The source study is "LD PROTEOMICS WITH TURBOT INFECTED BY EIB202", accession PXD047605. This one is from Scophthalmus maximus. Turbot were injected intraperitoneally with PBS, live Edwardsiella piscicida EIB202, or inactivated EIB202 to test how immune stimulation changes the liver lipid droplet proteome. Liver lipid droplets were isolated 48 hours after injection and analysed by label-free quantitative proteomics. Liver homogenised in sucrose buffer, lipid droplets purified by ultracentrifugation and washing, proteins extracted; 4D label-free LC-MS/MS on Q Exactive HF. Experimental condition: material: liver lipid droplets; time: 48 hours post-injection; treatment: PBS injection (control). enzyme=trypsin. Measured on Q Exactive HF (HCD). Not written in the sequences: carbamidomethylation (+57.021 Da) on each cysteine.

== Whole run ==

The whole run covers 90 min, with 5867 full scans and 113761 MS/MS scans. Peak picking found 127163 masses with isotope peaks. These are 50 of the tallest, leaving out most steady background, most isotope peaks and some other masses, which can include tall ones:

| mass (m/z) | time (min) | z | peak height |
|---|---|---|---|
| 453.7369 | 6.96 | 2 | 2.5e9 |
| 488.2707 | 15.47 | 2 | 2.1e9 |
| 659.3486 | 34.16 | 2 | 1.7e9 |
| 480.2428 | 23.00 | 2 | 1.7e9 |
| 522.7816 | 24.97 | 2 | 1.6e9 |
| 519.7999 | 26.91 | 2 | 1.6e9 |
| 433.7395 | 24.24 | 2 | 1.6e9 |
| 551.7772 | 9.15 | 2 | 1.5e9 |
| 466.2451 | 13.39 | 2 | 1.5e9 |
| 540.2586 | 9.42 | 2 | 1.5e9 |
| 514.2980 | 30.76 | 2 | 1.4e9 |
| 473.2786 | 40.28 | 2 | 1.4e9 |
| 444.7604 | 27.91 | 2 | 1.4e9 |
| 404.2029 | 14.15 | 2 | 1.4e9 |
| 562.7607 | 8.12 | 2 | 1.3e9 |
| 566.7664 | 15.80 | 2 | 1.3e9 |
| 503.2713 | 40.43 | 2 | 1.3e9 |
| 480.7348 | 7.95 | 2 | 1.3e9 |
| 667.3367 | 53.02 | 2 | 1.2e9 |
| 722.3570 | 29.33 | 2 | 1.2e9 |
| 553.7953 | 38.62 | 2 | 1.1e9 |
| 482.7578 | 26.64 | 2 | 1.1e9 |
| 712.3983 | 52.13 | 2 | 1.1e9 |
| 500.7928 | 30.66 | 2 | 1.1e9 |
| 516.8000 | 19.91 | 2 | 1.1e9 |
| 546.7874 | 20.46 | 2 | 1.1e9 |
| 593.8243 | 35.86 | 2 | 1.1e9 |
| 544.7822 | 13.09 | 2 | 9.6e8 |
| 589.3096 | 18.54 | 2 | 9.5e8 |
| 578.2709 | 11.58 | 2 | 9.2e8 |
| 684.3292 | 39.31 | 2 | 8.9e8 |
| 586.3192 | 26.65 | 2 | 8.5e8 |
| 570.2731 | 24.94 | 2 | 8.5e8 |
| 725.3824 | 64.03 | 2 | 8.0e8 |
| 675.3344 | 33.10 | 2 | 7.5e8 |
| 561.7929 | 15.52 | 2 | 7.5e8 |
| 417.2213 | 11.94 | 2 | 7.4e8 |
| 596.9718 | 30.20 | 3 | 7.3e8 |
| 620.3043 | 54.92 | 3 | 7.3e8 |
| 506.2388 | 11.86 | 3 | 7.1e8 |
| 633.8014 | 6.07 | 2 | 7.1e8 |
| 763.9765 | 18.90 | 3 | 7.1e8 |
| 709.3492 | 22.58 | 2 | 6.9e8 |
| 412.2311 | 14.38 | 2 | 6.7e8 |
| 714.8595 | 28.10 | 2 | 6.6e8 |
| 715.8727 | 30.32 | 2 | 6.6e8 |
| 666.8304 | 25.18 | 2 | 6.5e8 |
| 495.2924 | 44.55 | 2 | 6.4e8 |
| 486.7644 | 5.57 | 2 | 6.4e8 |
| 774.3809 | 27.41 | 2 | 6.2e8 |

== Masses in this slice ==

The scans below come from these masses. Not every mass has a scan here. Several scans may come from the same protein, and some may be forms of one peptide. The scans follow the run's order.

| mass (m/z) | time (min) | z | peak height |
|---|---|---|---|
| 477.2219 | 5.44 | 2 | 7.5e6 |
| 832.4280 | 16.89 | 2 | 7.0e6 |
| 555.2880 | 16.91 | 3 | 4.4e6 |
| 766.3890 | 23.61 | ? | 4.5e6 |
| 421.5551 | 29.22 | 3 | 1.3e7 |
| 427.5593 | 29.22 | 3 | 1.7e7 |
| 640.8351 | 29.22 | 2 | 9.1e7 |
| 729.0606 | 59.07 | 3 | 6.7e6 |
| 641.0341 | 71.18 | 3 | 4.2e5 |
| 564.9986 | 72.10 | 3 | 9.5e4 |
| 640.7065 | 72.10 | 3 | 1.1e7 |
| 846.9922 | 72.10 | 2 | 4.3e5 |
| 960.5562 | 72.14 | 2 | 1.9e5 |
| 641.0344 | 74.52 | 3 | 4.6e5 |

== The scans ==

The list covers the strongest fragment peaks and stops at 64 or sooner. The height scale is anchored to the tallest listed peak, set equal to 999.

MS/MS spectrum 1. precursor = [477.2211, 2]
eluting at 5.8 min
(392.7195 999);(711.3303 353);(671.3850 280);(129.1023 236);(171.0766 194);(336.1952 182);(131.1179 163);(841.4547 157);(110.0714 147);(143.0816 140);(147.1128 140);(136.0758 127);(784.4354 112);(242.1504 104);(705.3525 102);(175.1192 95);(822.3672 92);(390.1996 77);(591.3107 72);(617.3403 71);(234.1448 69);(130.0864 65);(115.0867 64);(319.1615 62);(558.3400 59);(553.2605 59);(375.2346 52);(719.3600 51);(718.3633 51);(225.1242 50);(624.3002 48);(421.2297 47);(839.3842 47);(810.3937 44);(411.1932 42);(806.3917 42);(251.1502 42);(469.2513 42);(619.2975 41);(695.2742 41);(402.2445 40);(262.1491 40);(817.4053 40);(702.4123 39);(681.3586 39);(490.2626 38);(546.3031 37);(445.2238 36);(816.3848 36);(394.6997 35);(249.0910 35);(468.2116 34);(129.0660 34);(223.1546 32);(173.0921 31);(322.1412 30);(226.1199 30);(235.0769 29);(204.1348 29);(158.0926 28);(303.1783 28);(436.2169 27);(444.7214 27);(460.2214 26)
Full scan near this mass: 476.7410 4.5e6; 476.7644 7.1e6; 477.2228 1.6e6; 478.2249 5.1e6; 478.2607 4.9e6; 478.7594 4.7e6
Interpreted peaks: 175.1192 (y(1) +R), 262.1491 (y(2) +S), 375.2346 (y(3) +L), 490.2626 (y(4) +D), 591.3107 (y(5) +T), 705.3525 (y(6) +N), 249.0910 (b(2) +M[Oxidation]T), 158.0926 (y(1)-NH3), 394.6997 (y(7)-H2O++), 445.2238 (parent-CH4SO++), 468.2116 (parent-H2O++)
Suggested sequence: M[Oxidation]TNTDLSR - probable, 90%
Source protein: Ribosomal protein L4 (RPL4, A0A8D3AUQ7)
Probable second peptide in the scan: LQSAYAGDK (2+, m/z 476.74): 147.1128 (y(1)), 242.1504 (b(2)), 319.1615 (y(3)), 390.1996 (y(4)), 553.2605 (y(5)), 624.3002 (y(6)), 711.3303 (y(7)), 839.3842 (y(8))

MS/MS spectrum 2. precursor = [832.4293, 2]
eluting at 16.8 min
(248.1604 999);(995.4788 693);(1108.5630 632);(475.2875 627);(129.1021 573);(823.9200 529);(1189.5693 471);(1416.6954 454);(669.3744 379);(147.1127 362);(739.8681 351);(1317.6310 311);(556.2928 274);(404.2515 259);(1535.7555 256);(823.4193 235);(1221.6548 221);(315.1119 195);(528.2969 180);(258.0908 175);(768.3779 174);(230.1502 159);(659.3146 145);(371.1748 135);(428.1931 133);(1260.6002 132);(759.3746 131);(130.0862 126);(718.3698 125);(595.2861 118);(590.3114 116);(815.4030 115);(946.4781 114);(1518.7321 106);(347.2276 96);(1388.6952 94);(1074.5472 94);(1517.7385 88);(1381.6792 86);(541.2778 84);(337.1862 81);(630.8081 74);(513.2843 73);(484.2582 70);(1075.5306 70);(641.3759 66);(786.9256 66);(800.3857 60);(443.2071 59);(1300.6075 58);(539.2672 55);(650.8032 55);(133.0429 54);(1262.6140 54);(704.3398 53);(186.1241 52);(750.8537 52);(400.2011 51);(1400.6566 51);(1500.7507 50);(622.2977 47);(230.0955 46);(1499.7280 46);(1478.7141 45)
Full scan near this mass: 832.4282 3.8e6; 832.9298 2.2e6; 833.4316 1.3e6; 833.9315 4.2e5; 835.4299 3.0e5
Interpreted peaks: 147.1127 (y(1) +K), 248.1604 (y(2) +T), 347.2276 (y(3) +V), 404.2515 (y(4) +G), 475.2875 (y(5) +A), 590.3114 (y(6) +D), 718.3698 (y(7) +Q), 995.4788 (y(9) +YN), 1108.5630 (y(10) +I), 1221.6548 (y(11) +I), 1381.6792 (y(12) +C), 1478.7141 (y(13) +P), 739.8681 (y(13)++), 1535.7555 (y(14) +G), 768.3779 (y(14)++), 186.1241 (b(2) +KG), 443.2071 (b(4) +PC), 556.2928 (b(5) +I), 669.3744 (b(6) +I), 946.4781 (b(8) +YN), 1074.5472 (b(9) +Q), 1189.5693 (b(10) +D), 595.2861 (b(10)++), 1260.6002 (b(11) +A), 630.8081 (b(11)++), 1317.6310 (b(12) +G), 659.3146 (b(12)++), 1416.6954 (b(13) +V), 1517.7385 (b(14) +T), 759.3746 (b(14)++), 129.1021 (y(1)-H2O), 130.0862 (y(1)-NH3), 230.1502 (y(2)-H2O), 1518.7321 (y(14)-NH3), 539.2672 (b(5)-NH3), 815.4030 (b(7)-NH3), 622.2977 (b(11)-NH3++), 1300.6075 (b(12)-NH3), 650.8032 (b(12)-NH3++), 1499.7280 (b(14)-H2O), 750.8537 (b(14)-NH3++), 528.2969 (a(5)), 641.3759 (a(6)), 1388.6952 (a(13)), 823.4193 (parent-H2O++), 823.9200 (parent-NH3++), 230.0955 (internal-PC-CO), 258.0908 (internal-PC), 315.1119 (internal-GPC), 371.1748 (internal-PCI), 428.1931 (internal-GPCI), 484.2582 (internal-PCII), 133.0429 (immonium C(cam))
Suggested sequence: KGPCIIYNQDAGVTK - confident, 99%
Source protein: Ribosomal protein L4 (RPL4, A0A8D3AUQ7)

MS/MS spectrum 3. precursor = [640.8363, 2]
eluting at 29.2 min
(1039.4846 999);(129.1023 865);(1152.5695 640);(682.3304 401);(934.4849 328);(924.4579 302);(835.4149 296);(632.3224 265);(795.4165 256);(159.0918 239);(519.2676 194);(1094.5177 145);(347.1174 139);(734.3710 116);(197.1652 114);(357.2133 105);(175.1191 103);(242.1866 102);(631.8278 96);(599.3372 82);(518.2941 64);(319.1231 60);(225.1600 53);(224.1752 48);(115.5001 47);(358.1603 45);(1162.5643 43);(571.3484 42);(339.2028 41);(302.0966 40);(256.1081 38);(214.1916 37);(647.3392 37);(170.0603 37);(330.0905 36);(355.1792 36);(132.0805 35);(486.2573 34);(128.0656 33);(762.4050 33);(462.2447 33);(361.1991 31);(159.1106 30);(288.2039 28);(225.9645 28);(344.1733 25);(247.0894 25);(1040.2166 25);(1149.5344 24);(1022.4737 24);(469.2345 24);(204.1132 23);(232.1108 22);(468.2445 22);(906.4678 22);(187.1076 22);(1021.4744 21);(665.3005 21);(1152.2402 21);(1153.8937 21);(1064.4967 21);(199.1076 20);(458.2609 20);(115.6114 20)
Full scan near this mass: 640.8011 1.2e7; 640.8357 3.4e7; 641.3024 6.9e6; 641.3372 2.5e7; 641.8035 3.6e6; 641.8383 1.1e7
Interpreted peaks: 175.1191 (y(1) +R), 361.1991 (y(2) +W), 462.2447 (y(3) +T), 519.2676 (y(4) +G), 682.3304 (y(5) +Y), 795.4165 (y(6) +L), 924.4579 (y(7) +E), 1039.4846 (y(8) +D), 1152.5695 (y(9) +L), 242.1866 (b(2) +KL), 357.2133 (b(3) +D), 486.2573 (b(4) +E), 599.3372 (b(5) +L), 762.4050 (b(6) +Y), 344.1733 (y(2)-NH3), 665.3005 (y(5)-NH3), 1021.4744 (y(8)-H2O), 224.1752 (b(2)-H2O), 225.1600 (b(2)-NH3), 339.2028 (b(3)-H2O), 468.2445 (b(4)-H2O), 469.2345 (b(4)-NH3), 214.1916 (a(2)), 458.2609 (a(4)), 571.3484 (a(5)), 631.8278 (parent-H2O++), 632.3224 (parent-NH3++), 358.1603 (internal-LDE), 159.0918 (immonium W), 1022.4737 (y(8)-H2O 13C)
Suggested sequence: KLDELYGTWR - confident, 99%
Source protein: Ribosomal protein L4 (RPL4, A0A8D3AUQ7)
Probable second peptide in the scan: WCVTSETELR (2+, m/z 640.80): 288.2039 (y(2)), 347.1174 (b(2)), 518.2941 (y(4)), 647.3392 (y(5)), 734.3710 (y(6)), 835.4149 (y(7)), 934.4849 (y(8)), 1094.5177 (y(9))

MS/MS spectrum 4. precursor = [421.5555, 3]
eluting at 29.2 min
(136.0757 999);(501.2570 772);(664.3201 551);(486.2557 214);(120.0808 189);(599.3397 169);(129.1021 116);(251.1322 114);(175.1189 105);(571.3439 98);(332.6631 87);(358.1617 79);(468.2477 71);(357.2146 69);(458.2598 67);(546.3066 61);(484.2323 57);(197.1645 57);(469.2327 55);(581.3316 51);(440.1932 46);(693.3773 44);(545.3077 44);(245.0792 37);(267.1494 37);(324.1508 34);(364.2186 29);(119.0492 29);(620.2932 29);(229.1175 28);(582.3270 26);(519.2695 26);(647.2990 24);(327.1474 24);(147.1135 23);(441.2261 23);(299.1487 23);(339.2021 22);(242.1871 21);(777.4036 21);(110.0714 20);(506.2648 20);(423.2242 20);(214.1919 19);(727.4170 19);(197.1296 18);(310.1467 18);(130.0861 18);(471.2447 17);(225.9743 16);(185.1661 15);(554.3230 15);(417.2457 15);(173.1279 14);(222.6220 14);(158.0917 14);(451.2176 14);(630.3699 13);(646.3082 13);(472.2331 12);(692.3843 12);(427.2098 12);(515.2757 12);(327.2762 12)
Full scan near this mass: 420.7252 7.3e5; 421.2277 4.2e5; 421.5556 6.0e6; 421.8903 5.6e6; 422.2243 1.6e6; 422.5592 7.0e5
Relative to scan 3, the neutral mass is about 18.01 Da lighter. Recurring here: that scan's b(2), b(3), b(4), b(5) and y(1). Shifted by that mass: that scan's y(4) to 501.2570, y(5) to 664.3201, y(6) to 777.4036.
Interpreted peaks: 175.1189 (y(1) +R), 222.6220 (y(3)++ +T[Dehydrated]W), 501.2570 (y(4) +G), 251.1322 (y(4)++), 664.3201 (y(5) +Y), 332.6631 (y(5)++), 777.4036 (y(6) +L), 242.1871 (b(2) +KL), 357.2146 (b(3) +D), 486.2557 (b(4) +E), 599.3397 (b(5) +L), 158.0917 (y(1)-NH3), 427.2098 (y(3)-NH3), 484.2323 (y(4)-NH3), 646.3082 (y(5)-H2O), 647.2990 (y(5)-NH3), 324.1508 (y(5)-NH3++), 339.2021 (b(3)-H2O), 468.2477 (b(4)-H2O), 469.2327 (b(4)-NH3), 581.3316 (b(5)-H2O), 214.1919 (a(2)), 458.2598 (a(4)), 571.3439 (a(5)), 229.1175 (internal-LD), 245.0792 (internal-DE), 327.1474 (internal-GT[Dehydrated]W), 358.1617 (internal-LDE), 471.2447 (internal-LDEL), 136.0757 (immonium Y)
Suggested sequence: KLDELYGT[Dehydrated]WR - probable, 90%
Source protein: Ribosomal protein L4 (RPL4, A0A8D3AUQ7)

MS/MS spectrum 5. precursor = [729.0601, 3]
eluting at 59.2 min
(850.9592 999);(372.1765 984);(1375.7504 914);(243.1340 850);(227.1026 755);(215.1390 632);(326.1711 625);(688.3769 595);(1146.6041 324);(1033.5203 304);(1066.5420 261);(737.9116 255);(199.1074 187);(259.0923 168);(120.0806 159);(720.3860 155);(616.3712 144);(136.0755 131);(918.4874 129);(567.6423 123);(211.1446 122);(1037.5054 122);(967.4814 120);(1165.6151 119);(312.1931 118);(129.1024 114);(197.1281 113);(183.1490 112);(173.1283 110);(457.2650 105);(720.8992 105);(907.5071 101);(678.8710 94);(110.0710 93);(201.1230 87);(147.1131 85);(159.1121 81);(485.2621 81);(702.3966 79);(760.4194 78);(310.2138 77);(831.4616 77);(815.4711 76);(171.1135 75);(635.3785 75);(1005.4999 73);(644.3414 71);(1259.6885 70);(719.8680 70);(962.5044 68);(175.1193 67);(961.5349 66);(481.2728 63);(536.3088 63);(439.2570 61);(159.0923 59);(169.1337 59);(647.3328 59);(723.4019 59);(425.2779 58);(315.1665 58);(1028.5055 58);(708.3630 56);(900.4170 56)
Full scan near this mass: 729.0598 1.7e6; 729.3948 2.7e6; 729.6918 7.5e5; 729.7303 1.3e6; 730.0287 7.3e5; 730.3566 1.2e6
Interpreted peaks: 147.1131 (y(1) +K), 723.4019 (y(6)), 967.4814 (y(8) +ED), 1066.5420 (y(9) +V), 1165.6151 (y(10) +V), 1375.7504 (y(12) +PL), 688.3769 (y(12)++), 737.9116 (y(13)++ +V), 850.9592 (y(15)++ +PE), 907.5071 (y(16)++ +I), 243.1340 (b(2) +IE), 372.1765 (b(3) +E), 485.2621 (b(4) +I), 129.1024 (y(1)-H2O), 215.1390 (a(2)), 457.2650 (a(4)), 169.1337 (internal-VP-CO), 183.1490 (internal-IP-CO), 197.1281 (internal-VP), 211.1446 (internal-IP), 227.1026 (internal-PE), 259.0923 (internal-EE), 310.2138 (internal-VPL), 326.1711 (internal-PEV), 439.2570 (internal-IPEV), 536.3088 (internal-PEVPL), 635.3785 (internal-PEVPLV), 136.0755 (immonium Y)
Suggested sequence: IEEIPEVPLVVEDKVEGYK - confident, 99%
Source protein: Ribosomal protein L4 (RPL4, A0A8D3AUQ7)
Probable second peptide in the scan: TPILDSALEETLR (2+, m/z 729.40): 175.1193 (y(1)), 199.1074 (b(2)), 312.1931 (b(3)), 425.2779 (b(4)), 647.3328 (y(5)), 760.4194 (y(6)), 831.4616 (y(7)), 918.4874 (y(8)), 1033.5203 (y(9)), 1146.6041 (y(10)), 1259.6885 (y(11))

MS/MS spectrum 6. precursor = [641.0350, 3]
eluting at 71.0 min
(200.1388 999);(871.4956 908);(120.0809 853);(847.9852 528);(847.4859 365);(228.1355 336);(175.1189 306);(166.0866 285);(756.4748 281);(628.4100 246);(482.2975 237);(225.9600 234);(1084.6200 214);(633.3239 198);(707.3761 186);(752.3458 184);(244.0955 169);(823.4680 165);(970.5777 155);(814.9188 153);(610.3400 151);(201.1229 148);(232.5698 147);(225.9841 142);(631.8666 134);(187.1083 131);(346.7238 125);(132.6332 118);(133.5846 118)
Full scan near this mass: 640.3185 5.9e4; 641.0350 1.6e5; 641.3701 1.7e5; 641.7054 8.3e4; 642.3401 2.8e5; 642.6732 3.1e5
Interpreted peaks: 175.1189 (y(1) +R), 628.4100 (y(5)), 756.4748 (y(6) +Q), 871.4956 (y(7) +N[Deamidated]), 970.5777 (y(8) +V), 1084.6200 (y(9) +N), 847.4859 (y(15)++), 228.1355 (b(2) +NI), 200.1388 (a(2)), 244.0955 (internal-N[Deamidated]Q), 482.2975 (internal-PGITL), 847.9852 (y(15)++ 13C)
Suggested sequence: NIPGITLQNVN[Deamidated]QLNLLR - probable, 90%
Source protein: Ribosomal protein L4 (RPL4, A0A8D3AUQ7)

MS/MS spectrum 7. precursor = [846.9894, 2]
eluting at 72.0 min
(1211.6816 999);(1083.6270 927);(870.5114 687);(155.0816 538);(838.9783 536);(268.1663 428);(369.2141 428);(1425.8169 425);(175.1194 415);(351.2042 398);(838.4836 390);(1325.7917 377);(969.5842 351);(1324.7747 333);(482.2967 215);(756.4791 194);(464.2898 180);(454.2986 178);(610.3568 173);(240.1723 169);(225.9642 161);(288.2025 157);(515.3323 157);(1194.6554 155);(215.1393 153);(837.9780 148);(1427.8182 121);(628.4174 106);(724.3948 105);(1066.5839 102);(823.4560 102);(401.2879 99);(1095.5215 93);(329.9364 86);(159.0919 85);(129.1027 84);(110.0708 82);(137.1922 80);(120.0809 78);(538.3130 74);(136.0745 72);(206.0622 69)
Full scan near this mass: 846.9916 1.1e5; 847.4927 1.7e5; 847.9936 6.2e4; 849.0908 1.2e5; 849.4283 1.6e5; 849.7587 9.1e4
Relative to scan 6, this peptide measures about 228.12 Da lighter. The peaks in common include scan 6's y(1), y(5) and y(6).
Interpreted peaks: 175.1194 (y(1) +R), 288.2025 (y(2) +L), 401.2879 (y(3) +L), 515.3323 (y(4) +N), 628.4174 (y(5) +L), 756.4791 (y(6) +Q), 870.5114 (y(7) +N), 969.5842 (y(8) +V), 1083.6270 (y(9) +N), 1211.6816 (y(10) +Q), 1324.7747 (y(11) +L), 1425.8169 (y(12) +T), 155.0816 (b(2) +PG), 268.1663 (b(3) +I), 369.2141 (b(4) +T), 482.2967 (b(5) +L), 610.3568 (b(6) +Q), 724.3948 (b(7) +N), 823.4560 (b(8) +V), 1194.6554 (y(10)-NH3), 351.2042 (b(4)-H2O), 464.2898 (b(5)-H2O), 240.1723 (a(3)), 837.9780 (parent-H2O++), 838.4836 (parent-NH3++), 215.1393 (internal-IT), 838.9783 (parent-NH3++ 13C)
Suggested sequence: PGITLQNVNQLNLLR - confident, 99%
Source protein: Ribosomal protein L4 (RPL4, A0A8D3AUQ7)

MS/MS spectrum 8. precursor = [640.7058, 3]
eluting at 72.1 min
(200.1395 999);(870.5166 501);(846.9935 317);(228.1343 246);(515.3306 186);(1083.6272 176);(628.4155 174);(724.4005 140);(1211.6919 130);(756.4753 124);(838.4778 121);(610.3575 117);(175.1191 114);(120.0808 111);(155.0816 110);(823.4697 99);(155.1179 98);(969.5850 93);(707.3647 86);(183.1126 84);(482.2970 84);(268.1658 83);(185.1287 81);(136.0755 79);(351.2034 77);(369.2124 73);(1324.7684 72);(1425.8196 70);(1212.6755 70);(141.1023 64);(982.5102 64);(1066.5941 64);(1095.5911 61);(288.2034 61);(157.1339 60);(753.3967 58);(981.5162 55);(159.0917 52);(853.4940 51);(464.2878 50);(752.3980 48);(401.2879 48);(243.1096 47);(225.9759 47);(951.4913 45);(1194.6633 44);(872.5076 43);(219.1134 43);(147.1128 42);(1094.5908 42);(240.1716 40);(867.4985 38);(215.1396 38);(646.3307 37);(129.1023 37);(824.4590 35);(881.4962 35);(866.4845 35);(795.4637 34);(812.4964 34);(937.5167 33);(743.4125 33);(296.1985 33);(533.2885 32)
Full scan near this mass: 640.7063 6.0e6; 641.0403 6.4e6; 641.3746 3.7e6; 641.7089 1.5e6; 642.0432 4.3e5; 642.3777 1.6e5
Compared with scan 6, this peptide measures about 0.99 Da lighter. Shared peaks include scan 6's b(2), y(1), y(5) and y(6). Moved by the same mass, divided by the ion's charge: that scan's y(7) to 870.5166, y(8) to 969.5850, y(9) to 1083.6272, y(15)++ to 846.9935.
Interpreted peaks: 175.1191 (y(1) +R), 288.2034 (y(2) +L), 401.2879 (y(3) +L), 515.3306 (y(4) +N), 628.4155 (y(5) +L), 756.4753 (y(6) +Q), 870.5166 (y(7) +N), 969.5850 (y(8) +V), 1083.6272 (y(9) +N), 1211.6919 (y(10) +Q), 1324.7684 (y(11) +L), 1425.8196 (y(12) +T), 846.9935 (y(15)++ +PGI), 228.1343 (b(2) +NI), 853.4940 (y(7)-NH3), 1066.5941 (y(9)-NH3), 1194.6633 (y(10)-NH3), 838.4778 (y(15)-NH3++), 200.1395 (a(2)), 155.0816 (internal-PG), 215.1396 (internal-IT), 243.1096 (internal-QN), 268.1658 (internal-IPG), 369.2124 (internal-PGIT), 482.2970 (internal-PGITL), 610.3575 (internal-PGITLQ)
Suggested sequence: NIPGITLQNVNQLNLLR - confident, 99%
Source protein: Ribosomal protein L4 (RPL4, A0A8D3AUQ7)

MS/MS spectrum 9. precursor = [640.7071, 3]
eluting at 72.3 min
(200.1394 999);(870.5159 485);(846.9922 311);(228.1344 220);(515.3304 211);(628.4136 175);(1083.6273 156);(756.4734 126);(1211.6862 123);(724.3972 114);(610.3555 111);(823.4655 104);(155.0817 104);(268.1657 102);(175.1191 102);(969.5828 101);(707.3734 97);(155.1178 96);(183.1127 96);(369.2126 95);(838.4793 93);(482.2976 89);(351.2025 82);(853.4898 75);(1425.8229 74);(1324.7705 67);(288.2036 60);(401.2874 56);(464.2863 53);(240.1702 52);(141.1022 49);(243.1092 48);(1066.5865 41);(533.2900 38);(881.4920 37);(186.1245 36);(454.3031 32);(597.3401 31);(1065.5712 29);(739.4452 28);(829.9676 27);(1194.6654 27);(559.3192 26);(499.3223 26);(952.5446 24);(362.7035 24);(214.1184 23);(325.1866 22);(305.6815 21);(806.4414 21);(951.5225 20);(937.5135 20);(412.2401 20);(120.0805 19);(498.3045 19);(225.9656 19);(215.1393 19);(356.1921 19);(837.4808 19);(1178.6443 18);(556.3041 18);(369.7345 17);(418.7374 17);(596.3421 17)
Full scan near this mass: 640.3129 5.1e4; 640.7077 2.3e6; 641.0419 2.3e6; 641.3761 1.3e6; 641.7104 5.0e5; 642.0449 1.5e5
Same precursor as scan 8 and at about the same time. The peaks in common include that scan's y(6), y(7), y(8), y(9), y(10), y(11), y(12) and y(15)++.
Interpreted peaks: 175.1191 (y(1) +R), 288.2036 (y(2) +L), 401.2874 (y(3) +L), 515.3304 (y(4) +N), 628.4136 (y(5) +L), 756.4734 (y(6) +Q), 870.5159 (y(7) +N), 969.5828 (y(8) +V), 1083.6273 (y(9) +N), 1211.6862 (y(10) +Q), 1324.7705 (y(11) +L), 1425.8229 (y(12) +T), 846.9922 (y(15)++ +PGI), 228.1344 (b(2) +NI), 325.1866 (b(3) +P), 596.3421 (b(6) +GIT), 837.4808 (b(8) +LQ), 951.5225 (b(9) +N), 498.3045 (y(4)-NH3), 739.4452 (y(6)-NH3), 853.4898 (y(7)-NH3), 1194.6654 (y(10)-NH3), 838.4793 (y(15)-NH3++), 200.1394 (a(2)), 155.0817 (internal-PG), 186.1245 (internal-NV-CO), 214.1184 (internal-NV), 215.1393 (internal-IT), 243.1092 (internal-QN), 268.1657 (internal-IPG), 356.1921 (internal-LQN), 369.2126 (internal-PGIT), 454.3031 (internal-LNLL), 482.2976 (internal-PGITL), 610.3555 (internal-PGITLQ)
Suggested sequence: NIPGITLQNVNQLNLLR - confident, 99%
Source protein: Ribosomal protein L4 (RPL4, A0A8D3AUQ7)

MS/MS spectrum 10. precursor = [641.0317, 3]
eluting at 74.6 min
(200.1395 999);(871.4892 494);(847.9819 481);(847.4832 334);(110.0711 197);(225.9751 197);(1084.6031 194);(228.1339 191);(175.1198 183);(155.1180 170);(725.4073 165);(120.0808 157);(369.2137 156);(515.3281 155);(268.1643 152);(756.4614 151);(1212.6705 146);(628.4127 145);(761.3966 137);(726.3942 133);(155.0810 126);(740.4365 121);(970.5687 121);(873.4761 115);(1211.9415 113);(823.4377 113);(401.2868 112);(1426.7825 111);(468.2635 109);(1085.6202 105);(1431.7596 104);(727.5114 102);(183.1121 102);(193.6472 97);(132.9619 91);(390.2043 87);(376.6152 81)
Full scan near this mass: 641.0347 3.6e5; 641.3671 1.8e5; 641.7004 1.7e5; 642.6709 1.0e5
Same precursor as scan 6, but 4 min later. Recurring here: scan 6's b(2), y(1), y(5), y(6), y(7), y(8), y(9) and y(15)++.
Interpreted peaks: 175.1198 (y(1) +R), 401.2868 (y(3) +LL), 515.3281 (y(4) +N), 628.4127 (y(5) +L), 756.4614 (y(6) +Q), 871.4892 (y(7) +N[Deamidated]), 970.5687 (y(8) +V), 1084.6031 (y(9) +N), 1212.6705 (y(10) +Q), 1426.7825 (y(12) +TL), 847.4832 (y(15)++ +PGI), 228.1339 (b(2) +NI), 200.1395 (a(2)), 155.0810 (internal-PG), 268.1643 (internal-IPG), 369.2137 (internal-PGIT), 847.9819 (y(15)++ 13C)
Suggested sequence: NIPGITLQNVN[Deamidated]QLNLLR - confident, 98%
Source protein: Ribosomal protein L4 (RPL4, A0A8D3AUQ7)

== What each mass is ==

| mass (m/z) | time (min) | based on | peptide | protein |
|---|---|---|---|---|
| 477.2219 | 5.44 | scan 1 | M[Oxidation]TNTDLSR | RPL4 |
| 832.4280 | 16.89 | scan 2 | KGPCIIYNQDAGVTK | RPL4 |
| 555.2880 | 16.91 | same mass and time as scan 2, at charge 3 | KGPCIIYNQDAGVTK | RPL4 |
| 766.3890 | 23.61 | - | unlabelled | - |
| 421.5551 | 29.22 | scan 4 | KLDELYGT[Dehydrated]WR | RPL4 |
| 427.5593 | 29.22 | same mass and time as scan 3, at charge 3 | KLDELYGTWR | RPL4 |
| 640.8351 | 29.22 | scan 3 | KLDELYGTWR | RPL4 |
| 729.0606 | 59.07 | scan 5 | IEEIPEVPLVVEDKVEGYK | RPL4 |
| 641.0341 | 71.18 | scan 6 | NIPGITLQNVN[Deamidated]QLNLLR | RPL4 |
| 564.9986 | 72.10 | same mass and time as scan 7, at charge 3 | PGITLQNVNQLNLLR | RPL4 |
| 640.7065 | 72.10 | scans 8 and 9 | NIPGITLQNVNQLNLLR | RPL4 |
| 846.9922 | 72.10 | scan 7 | PGITLQNVNQLNLLR | RPL4 |
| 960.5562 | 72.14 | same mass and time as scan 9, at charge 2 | NIPGITLQNVNQLNLLR | RPL4 |
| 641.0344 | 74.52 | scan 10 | NIPGITLQNVN[Deamidated]QLNLLR | RPL4 |

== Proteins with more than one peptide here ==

- Scans 1, 2, 3, 4, 5, 6, 7, 8, 9 and 10: 6 peptides of Ribosomal protein L4 (RPL4, A0A8D3AUQ7). These scans cover residues 153-171, 214-228, 232-248, 268-277 and 293-300 of its 383 residues.